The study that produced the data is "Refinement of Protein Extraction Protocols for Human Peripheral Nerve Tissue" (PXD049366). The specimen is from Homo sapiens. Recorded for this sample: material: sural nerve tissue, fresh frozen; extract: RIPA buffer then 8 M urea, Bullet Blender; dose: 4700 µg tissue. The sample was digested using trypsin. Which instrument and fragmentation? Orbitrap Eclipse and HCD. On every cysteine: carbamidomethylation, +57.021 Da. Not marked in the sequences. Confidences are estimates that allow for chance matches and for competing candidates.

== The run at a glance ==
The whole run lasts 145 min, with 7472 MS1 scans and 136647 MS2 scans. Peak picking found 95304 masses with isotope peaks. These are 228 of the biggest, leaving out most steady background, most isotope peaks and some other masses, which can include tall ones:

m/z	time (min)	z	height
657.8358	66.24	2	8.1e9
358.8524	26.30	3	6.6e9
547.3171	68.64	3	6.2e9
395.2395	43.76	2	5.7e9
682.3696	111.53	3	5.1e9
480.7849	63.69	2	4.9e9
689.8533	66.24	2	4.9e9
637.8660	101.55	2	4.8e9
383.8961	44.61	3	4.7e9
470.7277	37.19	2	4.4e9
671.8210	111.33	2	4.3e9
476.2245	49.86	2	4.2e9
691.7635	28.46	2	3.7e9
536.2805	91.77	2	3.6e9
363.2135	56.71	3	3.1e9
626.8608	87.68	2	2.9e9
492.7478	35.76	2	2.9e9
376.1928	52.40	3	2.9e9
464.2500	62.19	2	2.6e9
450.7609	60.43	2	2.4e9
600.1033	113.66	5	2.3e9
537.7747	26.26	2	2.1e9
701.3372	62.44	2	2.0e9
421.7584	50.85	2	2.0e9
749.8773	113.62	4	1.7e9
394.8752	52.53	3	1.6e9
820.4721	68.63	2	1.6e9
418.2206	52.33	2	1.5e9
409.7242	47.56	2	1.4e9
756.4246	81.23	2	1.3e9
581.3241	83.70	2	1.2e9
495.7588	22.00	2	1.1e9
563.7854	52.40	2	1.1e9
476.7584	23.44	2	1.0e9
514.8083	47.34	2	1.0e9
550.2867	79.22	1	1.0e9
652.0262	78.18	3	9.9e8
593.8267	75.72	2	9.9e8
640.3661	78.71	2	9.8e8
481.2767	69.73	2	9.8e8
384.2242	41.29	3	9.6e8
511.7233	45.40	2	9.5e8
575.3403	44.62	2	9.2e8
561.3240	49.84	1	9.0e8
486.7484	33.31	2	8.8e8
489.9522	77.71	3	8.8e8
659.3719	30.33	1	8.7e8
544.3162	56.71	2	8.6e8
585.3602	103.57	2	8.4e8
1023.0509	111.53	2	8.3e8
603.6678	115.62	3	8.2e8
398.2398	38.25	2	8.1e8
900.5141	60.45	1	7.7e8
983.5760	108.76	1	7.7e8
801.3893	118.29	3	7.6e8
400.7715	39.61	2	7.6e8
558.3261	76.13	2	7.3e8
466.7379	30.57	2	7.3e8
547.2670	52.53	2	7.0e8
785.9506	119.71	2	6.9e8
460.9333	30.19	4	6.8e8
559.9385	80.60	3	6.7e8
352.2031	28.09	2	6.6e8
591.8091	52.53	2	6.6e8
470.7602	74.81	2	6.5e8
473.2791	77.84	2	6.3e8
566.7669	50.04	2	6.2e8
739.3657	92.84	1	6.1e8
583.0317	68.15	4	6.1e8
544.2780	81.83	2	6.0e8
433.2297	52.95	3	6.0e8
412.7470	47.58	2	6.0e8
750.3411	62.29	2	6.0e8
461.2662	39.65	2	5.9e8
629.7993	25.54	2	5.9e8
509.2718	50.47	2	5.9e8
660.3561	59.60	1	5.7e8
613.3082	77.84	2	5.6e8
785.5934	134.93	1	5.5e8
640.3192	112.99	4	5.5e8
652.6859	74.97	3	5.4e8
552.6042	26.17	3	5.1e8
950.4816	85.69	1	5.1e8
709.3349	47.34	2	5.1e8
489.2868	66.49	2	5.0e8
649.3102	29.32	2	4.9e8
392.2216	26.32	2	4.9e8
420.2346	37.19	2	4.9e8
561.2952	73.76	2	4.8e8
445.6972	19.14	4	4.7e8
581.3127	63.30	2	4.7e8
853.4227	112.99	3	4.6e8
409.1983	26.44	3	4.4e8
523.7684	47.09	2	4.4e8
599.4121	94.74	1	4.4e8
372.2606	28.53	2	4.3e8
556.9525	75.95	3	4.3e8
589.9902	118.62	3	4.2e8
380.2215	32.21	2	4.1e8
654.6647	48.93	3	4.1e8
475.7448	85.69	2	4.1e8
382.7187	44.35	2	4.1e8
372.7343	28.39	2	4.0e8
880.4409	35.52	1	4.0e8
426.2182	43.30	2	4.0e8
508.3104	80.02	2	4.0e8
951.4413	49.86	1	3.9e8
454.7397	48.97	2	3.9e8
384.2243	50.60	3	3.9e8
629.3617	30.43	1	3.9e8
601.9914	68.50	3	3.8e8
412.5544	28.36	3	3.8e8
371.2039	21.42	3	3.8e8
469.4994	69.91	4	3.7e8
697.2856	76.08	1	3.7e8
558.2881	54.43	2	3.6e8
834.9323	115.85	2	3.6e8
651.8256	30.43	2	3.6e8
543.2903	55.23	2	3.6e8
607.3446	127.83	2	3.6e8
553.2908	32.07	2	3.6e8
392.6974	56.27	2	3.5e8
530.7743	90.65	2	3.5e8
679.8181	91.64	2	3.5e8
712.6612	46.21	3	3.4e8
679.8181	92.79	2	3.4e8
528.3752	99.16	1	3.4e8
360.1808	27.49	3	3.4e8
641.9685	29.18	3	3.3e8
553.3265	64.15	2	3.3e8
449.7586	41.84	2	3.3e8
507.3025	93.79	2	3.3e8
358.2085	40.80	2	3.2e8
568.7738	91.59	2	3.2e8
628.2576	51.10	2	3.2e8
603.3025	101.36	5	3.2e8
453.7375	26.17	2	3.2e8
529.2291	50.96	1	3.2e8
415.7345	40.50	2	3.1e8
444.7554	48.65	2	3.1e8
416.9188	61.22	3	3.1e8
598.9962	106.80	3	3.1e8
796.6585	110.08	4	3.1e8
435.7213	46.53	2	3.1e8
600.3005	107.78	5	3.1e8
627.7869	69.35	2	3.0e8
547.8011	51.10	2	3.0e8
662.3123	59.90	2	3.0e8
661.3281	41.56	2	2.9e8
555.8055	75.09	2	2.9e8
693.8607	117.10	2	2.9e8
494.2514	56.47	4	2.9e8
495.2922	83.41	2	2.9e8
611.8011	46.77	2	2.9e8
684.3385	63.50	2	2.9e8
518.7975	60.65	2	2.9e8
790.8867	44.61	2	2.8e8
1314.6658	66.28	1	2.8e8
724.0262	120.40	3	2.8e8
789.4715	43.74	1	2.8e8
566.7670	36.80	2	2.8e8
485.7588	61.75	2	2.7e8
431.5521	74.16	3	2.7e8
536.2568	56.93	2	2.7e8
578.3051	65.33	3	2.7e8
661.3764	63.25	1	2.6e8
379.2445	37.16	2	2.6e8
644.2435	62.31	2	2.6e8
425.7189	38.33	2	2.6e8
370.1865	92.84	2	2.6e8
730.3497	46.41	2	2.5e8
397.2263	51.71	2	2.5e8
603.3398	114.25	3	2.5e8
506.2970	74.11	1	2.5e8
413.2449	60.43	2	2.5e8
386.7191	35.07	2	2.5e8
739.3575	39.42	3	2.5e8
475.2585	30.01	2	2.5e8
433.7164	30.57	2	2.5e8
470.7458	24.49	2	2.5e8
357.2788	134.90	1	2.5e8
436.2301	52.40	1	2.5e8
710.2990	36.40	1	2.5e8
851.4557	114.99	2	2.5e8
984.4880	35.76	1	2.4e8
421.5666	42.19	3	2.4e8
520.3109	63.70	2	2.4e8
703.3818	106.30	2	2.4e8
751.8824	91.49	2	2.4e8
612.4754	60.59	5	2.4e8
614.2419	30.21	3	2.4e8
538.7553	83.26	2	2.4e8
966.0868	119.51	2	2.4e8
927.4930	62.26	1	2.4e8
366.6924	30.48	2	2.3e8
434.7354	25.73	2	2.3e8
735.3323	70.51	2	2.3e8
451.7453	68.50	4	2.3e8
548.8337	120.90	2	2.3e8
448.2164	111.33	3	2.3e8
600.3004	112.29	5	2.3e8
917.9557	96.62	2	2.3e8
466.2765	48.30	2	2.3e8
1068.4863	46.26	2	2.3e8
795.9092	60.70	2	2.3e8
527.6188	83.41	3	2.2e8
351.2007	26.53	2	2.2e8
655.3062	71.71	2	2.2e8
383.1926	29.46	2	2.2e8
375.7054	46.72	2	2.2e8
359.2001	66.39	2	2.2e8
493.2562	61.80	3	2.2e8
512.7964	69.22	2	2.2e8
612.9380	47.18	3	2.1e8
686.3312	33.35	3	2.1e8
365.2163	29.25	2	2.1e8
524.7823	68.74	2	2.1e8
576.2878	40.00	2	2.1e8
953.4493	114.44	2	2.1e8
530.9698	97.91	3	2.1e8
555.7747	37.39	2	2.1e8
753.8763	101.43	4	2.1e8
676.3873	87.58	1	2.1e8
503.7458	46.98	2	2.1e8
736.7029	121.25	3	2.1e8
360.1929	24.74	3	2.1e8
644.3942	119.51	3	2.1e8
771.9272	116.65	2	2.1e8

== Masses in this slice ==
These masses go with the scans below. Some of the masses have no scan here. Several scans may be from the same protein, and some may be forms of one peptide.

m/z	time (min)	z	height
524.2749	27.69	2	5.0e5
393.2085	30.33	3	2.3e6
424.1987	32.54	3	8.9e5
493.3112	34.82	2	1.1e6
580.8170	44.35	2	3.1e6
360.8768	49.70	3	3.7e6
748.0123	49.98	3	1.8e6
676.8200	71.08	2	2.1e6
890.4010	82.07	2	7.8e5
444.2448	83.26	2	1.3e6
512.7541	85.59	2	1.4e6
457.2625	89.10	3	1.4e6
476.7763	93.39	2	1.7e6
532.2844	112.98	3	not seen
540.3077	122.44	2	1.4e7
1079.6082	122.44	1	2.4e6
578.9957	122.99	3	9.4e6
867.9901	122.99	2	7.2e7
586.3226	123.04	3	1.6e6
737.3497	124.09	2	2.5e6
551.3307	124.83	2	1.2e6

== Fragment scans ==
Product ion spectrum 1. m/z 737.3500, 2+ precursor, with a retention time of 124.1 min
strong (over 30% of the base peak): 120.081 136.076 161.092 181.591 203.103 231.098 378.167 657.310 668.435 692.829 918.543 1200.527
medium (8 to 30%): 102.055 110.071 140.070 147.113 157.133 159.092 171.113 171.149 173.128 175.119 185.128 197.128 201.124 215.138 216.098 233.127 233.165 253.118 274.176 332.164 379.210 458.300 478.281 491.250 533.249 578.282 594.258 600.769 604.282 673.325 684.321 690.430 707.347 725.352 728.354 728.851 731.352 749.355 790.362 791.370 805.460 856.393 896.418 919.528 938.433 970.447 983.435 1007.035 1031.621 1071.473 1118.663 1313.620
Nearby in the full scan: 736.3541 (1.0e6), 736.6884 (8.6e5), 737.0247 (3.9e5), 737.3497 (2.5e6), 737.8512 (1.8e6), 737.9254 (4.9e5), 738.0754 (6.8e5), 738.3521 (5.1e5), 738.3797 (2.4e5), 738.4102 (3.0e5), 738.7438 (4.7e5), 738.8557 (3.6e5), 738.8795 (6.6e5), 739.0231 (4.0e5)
Peaks accounted for: y2 161.092, y3 274.176, y7 749.355, y8 896.418, b2 231.098, b3 378.167, b4 491.250, b5 578.282, b6 725.352, b7 856.393, b8 970.447, b9 1071.473, b10 1200.527, b11 1313.620, b6-H2O 707.347, a2 203.103, precursor-H2O++ 728.354, internal LA-CO 157.133, internal LS-CO 173.128, internal LA 185.128, internal LS 201.124, internal NT 216.098, immonium E 102.055, immonium F 120.081, precursor-H2O++ M+1 728.851
Best match: TEFLSFMNTELAA
How sure: 0.99
Protein: Protein S100-A11 (S100A11, P31949)

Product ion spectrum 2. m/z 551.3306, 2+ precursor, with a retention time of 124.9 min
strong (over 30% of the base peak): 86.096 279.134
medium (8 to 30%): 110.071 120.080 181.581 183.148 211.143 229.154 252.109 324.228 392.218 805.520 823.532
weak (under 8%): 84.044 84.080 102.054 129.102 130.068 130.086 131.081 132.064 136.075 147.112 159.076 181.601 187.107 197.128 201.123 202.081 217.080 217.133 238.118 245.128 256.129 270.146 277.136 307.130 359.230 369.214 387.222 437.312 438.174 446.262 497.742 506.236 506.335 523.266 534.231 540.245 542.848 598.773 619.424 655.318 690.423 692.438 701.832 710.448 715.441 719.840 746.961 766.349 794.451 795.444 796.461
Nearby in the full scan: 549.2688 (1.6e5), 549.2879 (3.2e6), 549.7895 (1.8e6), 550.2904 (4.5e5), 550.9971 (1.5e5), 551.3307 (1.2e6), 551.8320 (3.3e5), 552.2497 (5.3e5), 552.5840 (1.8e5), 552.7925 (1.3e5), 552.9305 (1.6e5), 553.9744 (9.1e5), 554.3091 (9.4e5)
Peaks accounted for: y2 279.134, y3 392.218, y6 715.441, b2 187.107, b4 387.222, b7 710.448, b8 823.532, b3-H2O 256.129, b4-H2O 369.214, b7-H2O 692.438, b8-H2O 805.520, a4 359.230, internal LP-CO 183.148, internal SL 201.123, internal LP 211.143, internal LPL 324.228, internal LPLL 437.312, immonium L/I 86.096, immonium Y 136.075
Best match: VSSLPLLLPY
How sure: 0.55
Protein: Isoamyl acetate-hydrolyzing esterase 1 homolog (IAH1, Q2TAA2), if the peptide is right

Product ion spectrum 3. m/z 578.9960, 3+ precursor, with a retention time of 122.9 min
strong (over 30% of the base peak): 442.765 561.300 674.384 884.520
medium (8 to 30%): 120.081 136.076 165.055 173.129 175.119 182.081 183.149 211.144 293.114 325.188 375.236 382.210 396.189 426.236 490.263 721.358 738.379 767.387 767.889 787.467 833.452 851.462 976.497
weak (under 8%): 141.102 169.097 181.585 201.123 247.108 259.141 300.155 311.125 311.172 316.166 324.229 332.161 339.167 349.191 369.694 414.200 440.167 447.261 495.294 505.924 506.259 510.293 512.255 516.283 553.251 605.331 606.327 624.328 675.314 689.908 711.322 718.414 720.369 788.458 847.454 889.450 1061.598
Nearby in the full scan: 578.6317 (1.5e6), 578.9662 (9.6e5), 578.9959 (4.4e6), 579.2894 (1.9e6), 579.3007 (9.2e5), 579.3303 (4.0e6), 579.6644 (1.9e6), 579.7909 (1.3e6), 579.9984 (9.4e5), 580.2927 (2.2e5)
Peaks accounted for: y1 175.119, y3 375.236, y4 490.263, y5 561.300, y6 674.384, y7 787.467, y8 884.520, y8++ 442.765, y13++ 689.908, b5 414.200, b8 738.379, b9 851.462, b11 1061.598, y2-NH3 259.141, b4-H2O 339.167, b5-H2O 396.189, b7-H2O 606.327, b8-H2O 720.369, b8-NH3 721.358, b9-H2O 833.452, internal VT-CO 173.129, internal PL-CO 183.149, internal VT 201.123, internal PL 211.144, internal LAD 300.155, internal IPL 324.229, internal PLN 325.188, internal GPLN 382.210, internal PLLAD 510.293
Best match: EGGLGPLNIPLLADVTR
How sure: 0.99
Protein: Peroxiredoxin-2 (PRDX2, P32119)

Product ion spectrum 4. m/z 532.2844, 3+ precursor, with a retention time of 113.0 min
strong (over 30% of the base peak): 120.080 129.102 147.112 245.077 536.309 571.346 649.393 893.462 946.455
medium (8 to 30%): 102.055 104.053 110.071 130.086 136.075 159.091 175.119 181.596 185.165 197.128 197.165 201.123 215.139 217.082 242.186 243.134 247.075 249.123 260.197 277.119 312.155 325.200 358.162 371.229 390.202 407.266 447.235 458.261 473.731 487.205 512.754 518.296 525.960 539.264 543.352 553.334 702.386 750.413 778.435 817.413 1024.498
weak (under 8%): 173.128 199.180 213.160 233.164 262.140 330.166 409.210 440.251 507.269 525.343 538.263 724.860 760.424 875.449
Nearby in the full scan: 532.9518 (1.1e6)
Peaks accounted for: y1 147.112, y2 260.197, y3 407.266, y4 536.309, y5 649.393, y5++ 325.200, y6 778.435, y7 893.462, y7++ 447.235, y8 1024.498, y8++ 512.754, b2 242.186, b3 371.229, b4 458.261, b5 571.346, b6 702.386, b7 817.413, b7++ 409.210, b8 946.455, b8++ 473.731, y1-H2O 129.102, y1-NH3 130.086, y4-H2O 518.296, y6-H2O 760.424, y7-H2O 875.449, b4-H2O 440.251, b5-H2O 553.334, a5 543.352, internal SL-CO 173.128, internal SL 201.123, internal IE-CO 215.139, internal ES 217.082, internal IE 243.134, internal DE 245.077, internal MD 247.075, internal EF-CO 249.123, internal EF 277.119, internal IES-H2O 312.155, internal IES 330.166, internal DEI 358.162, internal IEF 390.202, internal DEIE 487.205, immonium E 102.055, immonium M 104.053, immonium F 120.080
Best match: KIESLMDEIEFLK
How sure: 0.99
Protein: Peripherin (PRPH, P41219)

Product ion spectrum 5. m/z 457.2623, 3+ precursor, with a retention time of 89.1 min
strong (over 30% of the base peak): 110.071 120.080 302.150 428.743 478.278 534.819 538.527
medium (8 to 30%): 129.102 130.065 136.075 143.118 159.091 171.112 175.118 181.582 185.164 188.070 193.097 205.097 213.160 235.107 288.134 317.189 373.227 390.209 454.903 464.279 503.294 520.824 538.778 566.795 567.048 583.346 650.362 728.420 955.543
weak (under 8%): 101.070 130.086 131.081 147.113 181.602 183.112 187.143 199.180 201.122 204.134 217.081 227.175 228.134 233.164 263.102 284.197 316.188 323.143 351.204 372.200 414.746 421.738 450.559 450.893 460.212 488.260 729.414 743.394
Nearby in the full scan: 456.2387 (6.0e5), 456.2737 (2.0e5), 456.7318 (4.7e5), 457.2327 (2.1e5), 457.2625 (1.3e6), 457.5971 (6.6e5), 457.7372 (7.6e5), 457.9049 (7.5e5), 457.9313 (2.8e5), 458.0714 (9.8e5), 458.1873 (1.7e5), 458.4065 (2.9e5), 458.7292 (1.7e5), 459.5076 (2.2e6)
Peaks accounted for: y1 205.097, y2 302.150, y6++ 390.209, b2 171.112, b3 284.197, b7 728.420, b8++ 428.743, b9 955.543, b9++ 478.278, b10++ 534.819, b11++ 583.346, a2 143.118, immonium Q 101.070, immonium H 110.071, immonium W 159.091
Best match: IGLIHGHQVIPW
How sure: 0.99
Protein: Vacuolar protein sorting-associated protein 29 (VPS29, Q9UBQ0)

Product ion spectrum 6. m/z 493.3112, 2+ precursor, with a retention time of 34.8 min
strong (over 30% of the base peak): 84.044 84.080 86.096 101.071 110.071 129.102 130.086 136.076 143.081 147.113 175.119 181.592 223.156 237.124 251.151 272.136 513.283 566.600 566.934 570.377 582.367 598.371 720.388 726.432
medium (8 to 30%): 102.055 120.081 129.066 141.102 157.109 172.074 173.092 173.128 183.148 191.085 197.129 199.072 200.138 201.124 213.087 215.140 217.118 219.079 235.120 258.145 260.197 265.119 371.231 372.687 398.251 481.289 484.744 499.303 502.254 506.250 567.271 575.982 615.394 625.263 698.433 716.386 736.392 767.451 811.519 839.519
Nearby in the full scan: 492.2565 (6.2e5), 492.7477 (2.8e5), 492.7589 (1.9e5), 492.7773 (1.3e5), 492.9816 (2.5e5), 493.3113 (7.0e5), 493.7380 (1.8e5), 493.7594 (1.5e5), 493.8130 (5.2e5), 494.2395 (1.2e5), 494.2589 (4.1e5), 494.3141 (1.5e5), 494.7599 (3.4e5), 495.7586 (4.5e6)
Peaks accounted for: y1 147.113, y2 260.197, b3 398.251, b4 499.303, b5 598.371, b6 726.432, b7 839.519, y1-H2O 129.102, y1-NH3 130.086, y3-NH3 371.231, y7-H2O 811.519, b4-H2O 481.289, a5 570.377, a6 698.433, immonium Q-NH3 84.044, immonium K-NH3 84.080, immonium L/I 86.096, immonium Q 101.071
Best match: RQLTVQLK
How sure: 0.98
Protein: KN motif and ankyrin repeat domain-containing protein 2 (KANK2, Q63ZY3)

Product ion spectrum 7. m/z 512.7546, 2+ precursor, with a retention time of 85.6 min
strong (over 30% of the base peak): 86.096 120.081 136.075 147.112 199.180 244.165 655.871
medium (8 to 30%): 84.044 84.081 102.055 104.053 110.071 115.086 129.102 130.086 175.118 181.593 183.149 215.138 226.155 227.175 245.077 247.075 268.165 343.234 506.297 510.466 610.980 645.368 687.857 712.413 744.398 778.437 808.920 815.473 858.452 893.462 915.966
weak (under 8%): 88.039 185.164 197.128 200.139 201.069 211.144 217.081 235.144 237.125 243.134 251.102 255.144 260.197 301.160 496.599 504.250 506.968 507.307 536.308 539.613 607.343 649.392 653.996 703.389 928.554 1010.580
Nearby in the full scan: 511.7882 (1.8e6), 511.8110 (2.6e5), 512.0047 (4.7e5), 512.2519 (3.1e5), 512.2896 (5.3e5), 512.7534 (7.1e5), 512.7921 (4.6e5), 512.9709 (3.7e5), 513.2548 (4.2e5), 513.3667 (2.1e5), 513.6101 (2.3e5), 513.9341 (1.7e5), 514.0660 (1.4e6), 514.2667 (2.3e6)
Relative to scan 4, the neutral mass is about 570.34 Da lighter. The peaks in common include scan 4's y1, y2, y4, y5, y6 and y7. Moved by the same mass: scan 4's b7 to 247.075 (b2 here).
Peaks accounted for: y1 147.112, y2 260.197, y4 536.308, y5 649.392, y6 778.437, y7 893.462, b2 247.075, y1-H2O 129.102, y1-NH3 130.086, immonium E-H2O 84.044, immonium K-NH3 84.081, immonium L/I 86.096, immonium D 88.039, immonium E 102.055, immonium M 104.053, immonium F 120.081
Best match: MDEIEFLK
How sure: 0.95
Protein: Peripherin (PRPH, P41219)

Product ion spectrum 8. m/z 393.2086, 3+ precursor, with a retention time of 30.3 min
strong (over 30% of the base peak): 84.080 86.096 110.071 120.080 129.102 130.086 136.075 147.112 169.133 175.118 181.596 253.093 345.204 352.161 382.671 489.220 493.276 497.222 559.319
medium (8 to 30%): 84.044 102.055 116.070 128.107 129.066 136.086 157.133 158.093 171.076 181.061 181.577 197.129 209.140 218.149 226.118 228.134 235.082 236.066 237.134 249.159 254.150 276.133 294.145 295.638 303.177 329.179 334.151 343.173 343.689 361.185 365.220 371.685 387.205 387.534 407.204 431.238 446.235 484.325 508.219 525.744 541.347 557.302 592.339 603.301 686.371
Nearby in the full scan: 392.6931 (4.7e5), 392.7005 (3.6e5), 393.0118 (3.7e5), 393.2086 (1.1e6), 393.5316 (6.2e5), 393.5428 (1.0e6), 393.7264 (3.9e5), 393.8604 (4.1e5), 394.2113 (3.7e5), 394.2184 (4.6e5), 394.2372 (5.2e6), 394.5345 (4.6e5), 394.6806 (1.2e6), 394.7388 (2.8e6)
Peaks accounted for: y1 147.112, y2 218.149, y3 365.220, y5 493.276, y6 592.339, y7++ 345.204, b2 253.093, b3 352.161, b4 489.220, b6++ 343.173, b7++ 371.685, b8++ 407.204, y1-H2O 129.102, y1-NH3 130.086, b2-H2O 235.082, b3-H2O 334.151, precursor-H2O+++ 387.205, precursor-NH3+++ 387.534, internal VGA 228.134, internal PVG 254.150, internal GAF 276.133, immonium K-NH3 84.080, immonium H 110.071, immonium F 120.080
Best match: DHVHPVGAFAK
How sure: 0.99
Protein: CYFIP-related Rac1 interactor B (CYRIB, Q9NUQ9)

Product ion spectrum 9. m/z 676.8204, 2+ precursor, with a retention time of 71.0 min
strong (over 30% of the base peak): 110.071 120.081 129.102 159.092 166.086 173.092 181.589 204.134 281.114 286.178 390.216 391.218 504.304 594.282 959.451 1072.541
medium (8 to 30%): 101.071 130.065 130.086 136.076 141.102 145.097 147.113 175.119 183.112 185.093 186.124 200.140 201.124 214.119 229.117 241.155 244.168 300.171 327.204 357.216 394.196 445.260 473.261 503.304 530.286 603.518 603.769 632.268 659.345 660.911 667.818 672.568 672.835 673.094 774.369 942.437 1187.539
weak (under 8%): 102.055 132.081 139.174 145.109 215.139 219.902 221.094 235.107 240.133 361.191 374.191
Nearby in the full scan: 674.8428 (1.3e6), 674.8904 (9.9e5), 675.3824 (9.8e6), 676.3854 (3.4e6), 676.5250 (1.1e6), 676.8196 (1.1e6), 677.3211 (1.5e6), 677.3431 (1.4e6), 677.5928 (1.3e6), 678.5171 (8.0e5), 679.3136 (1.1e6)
Peaks accounted for: y1 166.086, y2 281.114, y3 394.196, b3 357.216, b6 659.345, b7 774.369, b9 959.451, b10 1072.541, b11 1187.539, b11++ 594.282, b9-NH3 942.437, precursor-H2O++ 667.818, immonium Q 101.071, immonium F 120.081
Best match: KLDTNSDGQLDF
How sure: 0.99
Protein: Protein S100-A11 (S100A11, P31949)

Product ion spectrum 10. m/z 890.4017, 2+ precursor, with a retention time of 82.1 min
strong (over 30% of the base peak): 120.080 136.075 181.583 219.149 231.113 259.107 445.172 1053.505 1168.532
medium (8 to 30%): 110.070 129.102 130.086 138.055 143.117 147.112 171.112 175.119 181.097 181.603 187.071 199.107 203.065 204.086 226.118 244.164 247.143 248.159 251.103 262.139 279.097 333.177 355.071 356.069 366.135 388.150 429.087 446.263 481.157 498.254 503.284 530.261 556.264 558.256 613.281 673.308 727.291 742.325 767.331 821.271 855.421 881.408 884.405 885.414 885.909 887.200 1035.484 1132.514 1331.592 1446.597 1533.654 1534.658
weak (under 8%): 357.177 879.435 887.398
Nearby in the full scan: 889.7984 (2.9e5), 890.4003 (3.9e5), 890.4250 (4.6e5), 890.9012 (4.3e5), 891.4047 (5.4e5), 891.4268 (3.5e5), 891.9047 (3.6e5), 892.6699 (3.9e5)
Peaks accounted for: y1 147.112, y2 248.159, y4 498.254, y5 613.281, y6 742.325, y9 1053.505, y10 1168.532, y11 1331.592, y13 1533.654, y13++ 767.331, b2 247.143, b6 727.291, y1-H2O 129.102, y1-NH3 130.086, a2 219.149, internal PT-CO 171.112, internal PT-H2O 181.097, internal PT 199.107, internal SD 203.065, internal SY 251.103, internal DY 279.097, internal SDYD 481.157, immonium F 120.080, immonium Y 136.075, y13 M+1 1534.658
Best match: FVSDYDPTIEDSYTK
How sure: 0.99
Protein: Ras-related protein R-Ras (RRAS, P10301)

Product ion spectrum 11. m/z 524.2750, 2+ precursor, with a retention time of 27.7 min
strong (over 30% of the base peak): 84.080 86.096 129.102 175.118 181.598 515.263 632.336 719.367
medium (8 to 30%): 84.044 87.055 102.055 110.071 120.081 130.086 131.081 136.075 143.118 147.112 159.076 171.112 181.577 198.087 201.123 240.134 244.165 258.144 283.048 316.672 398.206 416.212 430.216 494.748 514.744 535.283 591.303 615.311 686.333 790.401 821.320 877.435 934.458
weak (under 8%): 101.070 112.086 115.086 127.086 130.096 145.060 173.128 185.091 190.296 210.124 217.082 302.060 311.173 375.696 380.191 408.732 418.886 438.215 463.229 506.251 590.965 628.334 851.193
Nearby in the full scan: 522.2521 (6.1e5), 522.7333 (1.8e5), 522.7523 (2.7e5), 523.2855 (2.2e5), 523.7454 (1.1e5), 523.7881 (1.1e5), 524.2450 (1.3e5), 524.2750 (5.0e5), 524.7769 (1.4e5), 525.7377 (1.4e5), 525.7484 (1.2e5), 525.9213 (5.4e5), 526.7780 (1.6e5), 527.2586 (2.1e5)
Peaks accounted for: y1 175.118, y5 535.283, y6 632.336, y6++ 316.672, y7 719.367, y8 790.401, y9 877.435, y10 934.458, b2 171.112, b3 258.144, b5 416.212, y6-NH3 615.311, y9-H2O++ 430.216, b3-H2O 240.134, b4-H2O 311.173, b5-H2O 398.206, a2 143.118, precursor-H2O++ 515.263, internal SA-CO 131.081, internal GS 145.060, internal SA 159.076, internal SP 185.091, immonium L/I 86.096, immonium R-NH3 112.086
Best match: LGSASPSSSVR
How sure: 0.99
Protein: Peripherin (PRPH, P41219)

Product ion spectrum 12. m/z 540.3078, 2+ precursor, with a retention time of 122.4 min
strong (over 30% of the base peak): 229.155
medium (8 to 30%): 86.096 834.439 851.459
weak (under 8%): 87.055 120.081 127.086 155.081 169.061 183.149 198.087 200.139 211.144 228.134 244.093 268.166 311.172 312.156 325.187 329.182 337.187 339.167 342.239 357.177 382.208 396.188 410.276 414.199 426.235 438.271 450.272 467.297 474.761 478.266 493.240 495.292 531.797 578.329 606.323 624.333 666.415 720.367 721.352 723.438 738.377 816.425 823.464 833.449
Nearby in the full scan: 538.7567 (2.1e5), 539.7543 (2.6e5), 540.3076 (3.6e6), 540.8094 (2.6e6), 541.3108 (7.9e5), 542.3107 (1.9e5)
Compared with scan 3, the neutral mass is about 655.37 Da lighter. Shared peaks include that scan's b5, b8 and b9. Moved by the same mass: that scan's y8 to 229.155 (y2 here).
Peaks accounted for: y2 229.155, y3 342.239, y6 666.415, y7 723.438, b3 244.093, b4 357.177, b5 414.199, b7 624.333, b8 738.377, b9 851.459, y2-H2O 211.144, y4-H2O 438.271, b2-H2O 169.061, b4-H2O 339.167, b5-H2O 396.188, b6-H2O 493.240, b7-H2O 606.323, b8-H2O 720.367, b8-NH3 721.352, b9-H2O 833.449, b9-NH3 834.439, a4 329.182, a9 823.464, precursor-NH3++ 531.797, internal GP-CO 127.086, internal GP 155.081, internal LN-CO 200.139, internal LN 228.134, internal LGP 268.166, internal PLN 325.187, internal GPLN 382.208, immonium L/I 86.096, immonium N 87.055
Best match: EGGLGPLNIPL
How sure: 0.99
Protein: Peroxiredoxin-2 (PRDX2, P32119)

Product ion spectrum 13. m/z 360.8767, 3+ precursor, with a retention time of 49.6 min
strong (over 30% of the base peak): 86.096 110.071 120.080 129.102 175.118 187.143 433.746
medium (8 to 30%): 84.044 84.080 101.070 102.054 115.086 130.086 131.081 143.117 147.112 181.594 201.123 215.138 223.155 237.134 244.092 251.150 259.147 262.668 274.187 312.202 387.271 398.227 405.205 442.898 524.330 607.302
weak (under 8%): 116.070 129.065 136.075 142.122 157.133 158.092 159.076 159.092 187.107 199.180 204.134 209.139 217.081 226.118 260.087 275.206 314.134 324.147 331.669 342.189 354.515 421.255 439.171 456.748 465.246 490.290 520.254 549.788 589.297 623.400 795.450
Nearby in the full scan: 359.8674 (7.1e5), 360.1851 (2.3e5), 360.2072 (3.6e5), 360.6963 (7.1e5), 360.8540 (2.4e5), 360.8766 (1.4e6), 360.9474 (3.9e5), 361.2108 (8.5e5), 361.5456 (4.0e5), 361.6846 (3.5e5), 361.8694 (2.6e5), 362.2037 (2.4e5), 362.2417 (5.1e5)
Peaks accounted for: y1 175.118, y2 274.187, y3 387.271, y4 524.330, y4++ 262.668, y5 623.400, y5++ 312.202, y7 795.450, y7++ 398.227, y8++ 433.746, y9++ 490.290, b2 215.138, y1-NH3 158.092, a2 187.143, internal AG-CO 101.070, internal AG 129.065, internal VH-CO 209.139, internal HI-CO 223.155, internal VH 237.134, internal AGD 244.092, internal HI 251.150, internal DVHI 465.246, immonium L/I 86.096, immonium H 110.071
Best match: TLAGDVHIVR
How sure: 0.99
Protein: Vacuolar protein sorting-associated protein 29 (VPS29, Q9UBQ0)

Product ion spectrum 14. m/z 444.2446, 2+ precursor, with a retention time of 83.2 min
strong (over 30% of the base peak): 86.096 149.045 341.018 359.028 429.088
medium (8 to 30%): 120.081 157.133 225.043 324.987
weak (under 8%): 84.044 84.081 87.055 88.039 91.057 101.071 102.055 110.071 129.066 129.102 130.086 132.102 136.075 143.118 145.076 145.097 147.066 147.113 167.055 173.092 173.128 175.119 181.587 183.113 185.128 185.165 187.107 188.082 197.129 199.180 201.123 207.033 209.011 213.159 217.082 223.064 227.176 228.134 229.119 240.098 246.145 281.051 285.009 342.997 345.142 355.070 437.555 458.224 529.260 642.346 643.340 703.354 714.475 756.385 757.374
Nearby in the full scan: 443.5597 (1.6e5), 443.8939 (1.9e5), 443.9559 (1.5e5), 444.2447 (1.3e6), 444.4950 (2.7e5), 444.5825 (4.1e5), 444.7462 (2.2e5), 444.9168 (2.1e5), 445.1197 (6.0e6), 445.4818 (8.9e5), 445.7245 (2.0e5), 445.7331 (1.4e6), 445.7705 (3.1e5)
Peaks accounted for: y1 132.102, y2 246.145, y6 703.354, b2 185.128, b5 529.260, b6 642.346, b7 756.385, y2-H2O 228.134, y2-NH3 229.119, a2 157.133, immonium E-H2O 84.044, immonium L/I 86.096, immonium N 87.055, immonium Q 101.071, immonium E 102.055
Best match: ALSEQINI
How sure: 0.45
Protein: Cytoplasmic dynein 1 intermediate chain 2 (DYNC1I2, Q13409), if the peptide is right

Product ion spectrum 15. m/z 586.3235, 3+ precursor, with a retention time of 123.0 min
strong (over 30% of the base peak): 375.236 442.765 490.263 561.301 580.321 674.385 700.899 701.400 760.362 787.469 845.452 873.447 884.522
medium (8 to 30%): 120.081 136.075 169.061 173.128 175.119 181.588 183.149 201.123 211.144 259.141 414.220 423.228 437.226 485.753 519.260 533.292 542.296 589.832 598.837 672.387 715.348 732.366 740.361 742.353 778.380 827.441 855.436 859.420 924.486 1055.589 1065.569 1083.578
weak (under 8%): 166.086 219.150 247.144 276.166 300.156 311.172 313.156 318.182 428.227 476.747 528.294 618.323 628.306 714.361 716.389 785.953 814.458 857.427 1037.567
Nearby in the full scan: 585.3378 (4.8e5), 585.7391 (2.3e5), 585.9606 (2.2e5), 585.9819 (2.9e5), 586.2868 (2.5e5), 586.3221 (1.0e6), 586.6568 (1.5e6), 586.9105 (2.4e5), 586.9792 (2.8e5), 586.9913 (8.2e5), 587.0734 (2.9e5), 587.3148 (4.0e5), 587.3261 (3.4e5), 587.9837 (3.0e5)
Peaks accounted for: nothing assigned
Best match: unassigned

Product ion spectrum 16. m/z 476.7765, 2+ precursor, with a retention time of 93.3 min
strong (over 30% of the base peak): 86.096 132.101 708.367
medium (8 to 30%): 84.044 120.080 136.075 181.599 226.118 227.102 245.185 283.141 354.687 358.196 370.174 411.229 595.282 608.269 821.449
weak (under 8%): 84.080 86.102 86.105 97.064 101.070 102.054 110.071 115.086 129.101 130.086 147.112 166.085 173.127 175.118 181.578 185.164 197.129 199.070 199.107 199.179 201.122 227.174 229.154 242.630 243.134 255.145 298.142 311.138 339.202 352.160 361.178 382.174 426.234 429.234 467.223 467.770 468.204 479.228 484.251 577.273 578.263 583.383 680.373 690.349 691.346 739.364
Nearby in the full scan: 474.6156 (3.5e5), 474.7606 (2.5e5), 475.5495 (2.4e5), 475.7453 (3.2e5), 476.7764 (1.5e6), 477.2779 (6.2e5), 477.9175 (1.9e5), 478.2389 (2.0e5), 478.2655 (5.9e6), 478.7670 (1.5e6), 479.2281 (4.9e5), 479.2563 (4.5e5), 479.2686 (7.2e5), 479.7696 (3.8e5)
Peaks accounted for: y1 132.101, y2 245.185, b2 197.129, b6 708.367, b6++ 354.687, b7 821.449, b7++ 411.229, y2-H2O 227.174, b6-H2O 690.349, b6-NH3 691.346, a6 680.373, precursor-H2O++ 467.770, internal PE-CO 199.107, internal PE 227.102, immonium E-H2O 84.044, immonium L/I 86.096, immonium E 102.054
Best match: VPPEERLI
How sure: 0.45
Runners-up: VPPERELI [0.10]
The peaks leave doubt about the order of one residue pair.
Protein: Protein crumbs homolog 2 (CRB2, Q5IJ48), if the peptide is right

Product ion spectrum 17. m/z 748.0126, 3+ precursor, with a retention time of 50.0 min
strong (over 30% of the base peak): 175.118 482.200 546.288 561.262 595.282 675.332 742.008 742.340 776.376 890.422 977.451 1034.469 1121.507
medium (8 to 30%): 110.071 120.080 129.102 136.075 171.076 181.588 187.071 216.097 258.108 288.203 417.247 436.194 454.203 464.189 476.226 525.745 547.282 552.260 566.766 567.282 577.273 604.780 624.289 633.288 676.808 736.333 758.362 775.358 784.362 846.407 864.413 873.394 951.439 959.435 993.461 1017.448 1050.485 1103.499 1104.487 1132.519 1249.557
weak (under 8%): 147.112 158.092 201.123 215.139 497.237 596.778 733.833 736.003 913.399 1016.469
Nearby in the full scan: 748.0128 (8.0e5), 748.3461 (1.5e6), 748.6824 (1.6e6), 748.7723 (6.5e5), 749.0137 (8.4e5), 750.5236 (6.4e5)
Peaks accounted for: y1 175.118, y2 288.203, y3 417.247, y4 546.288, y5 675.332, y6 776.376, y7 890.422, y8 977.451, y9 1034.469, y11++ 596.778, y12 1249.557, b4 482.200, b5 595.282, b8 864.413, b9 993.461, b9++ 497.237, b10 1050.485, b10++ 525.745, b11 1121.507, b11++ 561.262, b12++ 604.780, b13++ 633.288, b14++ 676.808, b15++ 733.833, b16++ 784.362, b18++ 913.399, y1-NH3 158.092, y6-H2O 758.362, y7-NH3 873.394, y8-H2O 959.435, y9-H2O 1016.469, y9-NH3 1017.448, b4-H2O 464.189, b5-H2O 577.273, b7-H2O 775.358, b8-H2O 846.407, b11-H2O 1103.499, b11-NH3 1104.487, b11-H2O++ 552.260, b13-H2O++ 624.289, a4 454.203, precursor-H2O+++ 742.008, precursor-NH3+++ 742.340, internal EG 187.071, internal SQ 216.097, internal AEG 258.108, immonium H 110.071
Best match: ESQHIPTAEGASGSNTEEEIR
How sure: 0.99
Protein: KN motif and ankyrin repeat domain-containing protein 2 (KANK2, Q63ZY3)

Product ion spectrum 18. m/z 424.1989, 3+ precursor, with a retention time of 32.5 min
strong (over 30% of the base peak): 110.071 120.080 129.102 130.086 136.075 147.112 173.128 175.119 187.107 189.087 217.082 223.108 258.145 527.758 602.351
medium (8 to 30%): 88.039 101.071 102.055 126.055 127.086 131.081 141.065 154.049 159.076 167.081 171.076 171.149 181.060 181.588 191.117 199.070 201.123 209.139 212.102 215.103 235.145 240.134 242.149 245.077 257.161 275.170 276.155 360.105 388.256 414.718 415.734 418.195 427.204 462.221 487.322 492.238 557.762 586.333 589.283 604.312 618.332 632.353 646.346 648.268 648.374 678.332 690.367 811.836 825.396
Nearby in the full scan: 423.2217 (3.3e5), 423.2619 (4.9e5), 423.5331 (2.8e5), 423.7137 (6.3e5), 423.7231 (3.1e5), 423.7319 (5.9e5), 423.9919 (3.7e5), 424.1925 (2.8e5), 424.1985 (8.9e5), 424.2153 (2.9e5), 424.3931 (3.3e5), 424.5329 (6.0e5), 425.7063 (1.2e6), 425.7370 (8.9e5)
Peaks accounted for: y1 147.112, y2 275.170, y3 388.256, y5 646.346, y1-H2O 129.102, y1-NH3 130.086, y2-H2O 257.161, y2-NH3 258.145, precursor-H2O+++ 418.195, immonium D 88.039, immonium Q 101.071, immonium E 102.055, immonium F 120.080
Best match: SSFTDSEELQK
How sure: 0.75

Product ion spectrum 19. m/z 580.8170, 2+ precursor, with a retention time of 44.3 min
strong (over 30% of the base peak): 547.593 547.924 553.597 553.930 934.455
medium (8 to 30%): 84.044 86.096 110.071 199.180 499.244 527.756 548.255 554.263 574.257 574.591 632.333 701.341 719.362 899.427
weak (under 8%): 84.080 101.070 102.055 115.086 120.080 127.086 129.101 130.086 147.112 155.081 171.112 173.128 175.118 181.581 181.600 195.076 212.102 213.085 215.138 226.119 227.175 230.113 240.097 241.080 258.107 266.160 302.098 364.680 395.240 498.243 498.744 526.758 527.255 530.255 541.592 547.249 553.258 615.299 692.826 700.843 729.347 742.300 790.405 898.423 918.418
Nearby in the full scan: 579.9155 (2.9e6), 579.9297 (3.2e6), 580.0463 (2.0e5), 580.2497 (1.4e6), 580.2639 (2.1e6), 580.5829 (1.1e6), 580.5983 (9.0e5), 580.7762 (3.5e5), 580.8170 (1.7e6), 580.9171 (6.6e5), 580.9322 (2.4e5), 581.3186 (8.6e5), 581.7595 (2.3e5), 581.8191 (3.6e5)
Relative to scan 11, the neutral mass is about 113.08 Da heavier. The peaks in common include scan 11's y1, y6, y7, y8 and y10.
Peaks accounted for: y1 175.118, y6 632.333, y7 719.362, y8 790.405, y10 934.455, b2 227.175, a2 199.180, immonium L/I 86.096
Best match: LLGSASPSSSVR
How sure: 0.90
Protein: Peripherin (PRPH, P41219)

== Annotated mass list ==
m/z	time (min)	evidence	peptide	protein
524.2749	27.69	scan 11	LGSASPSSSVR	PRPH
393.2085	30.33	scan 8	DHVHPVGAFAK	CYRIB
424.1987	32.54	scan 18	SSFTDSEELQK (uncertain)	-
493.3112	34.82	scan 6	RQLTVQLK	KANK2
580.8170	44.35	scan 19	LLGSASPSSSVR	PRPH
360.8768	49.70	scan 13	TLAGDVHIVR	VPS29
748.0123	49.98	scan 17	ESQHIPTAEGASGSNTEEEIR	KANK2
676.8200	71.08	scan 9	KLDTNSDGQLDF	S100A11
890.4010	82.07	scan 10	FVSDYDPTIEDSYTK	RRAS
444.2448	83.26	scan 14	ALSEQINI (only a guess)	DYNC1I2, if the peptide is right
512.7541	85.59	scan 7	MDEIEFLK	PRPH
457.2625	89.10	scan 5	IGLIHGHQVIPW	VPS29
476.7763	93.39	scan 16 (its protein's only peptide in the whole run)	VPPEERLI (only a guess)	CRB2, if the peptide is right (rests on one peptide)
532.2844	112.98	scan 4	KIESLMDEIEFLK	PRPH
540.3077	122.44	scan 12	EGGLGPLNIPL	PRDX2
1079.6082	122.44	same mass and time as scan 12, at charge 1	EGGLGPLNIPL	PRDX2
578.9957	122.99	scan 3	EGGLGPLNIPLLADVTR	PRDX2
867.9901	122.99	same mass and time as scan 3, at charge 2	EGGLGPLNIPLLADVTR	PRDX2
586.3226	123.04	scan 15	not assigned	-
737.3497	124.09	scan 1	TEFLSFMNTELAA	S100A11
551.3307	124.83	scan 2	VSSLPLLLPY (uncertain)	IAH1, if the peptide is right

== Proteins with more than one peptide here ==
- Scans 1 and 9: 2 peptides of Protein S100-A11 (S100A11, P31949). These scans cover residues 37-49 and 66-77 of its 105 residues.
- Scans 3 and 12: 2 peptides of Peroxiredoxin-2 (PRDX2, P32119). These scans cover residues 93-109 of its 198 residues.
- Scans 4, 7, 11 and 19: 4 peptides of Peripherin (PRPH, P41219). These scans cover residues 45-56 and 217-229 of its 470 residues.
- Scans 5 and 13: 2 peptides of Vacuolar protein sorting-associated protein 29 (VPS29, Q9UBQ0). These scans cover residues 51-60 and 82-93 of its 182 residues.
- Scans 6 and 17: 2 peptides of KN motif and ankyrin repeat domain-containing protein 2 (KANK2, Q63ZY3). These scans cover residues 224-231 and 567-587 of its 851 residues.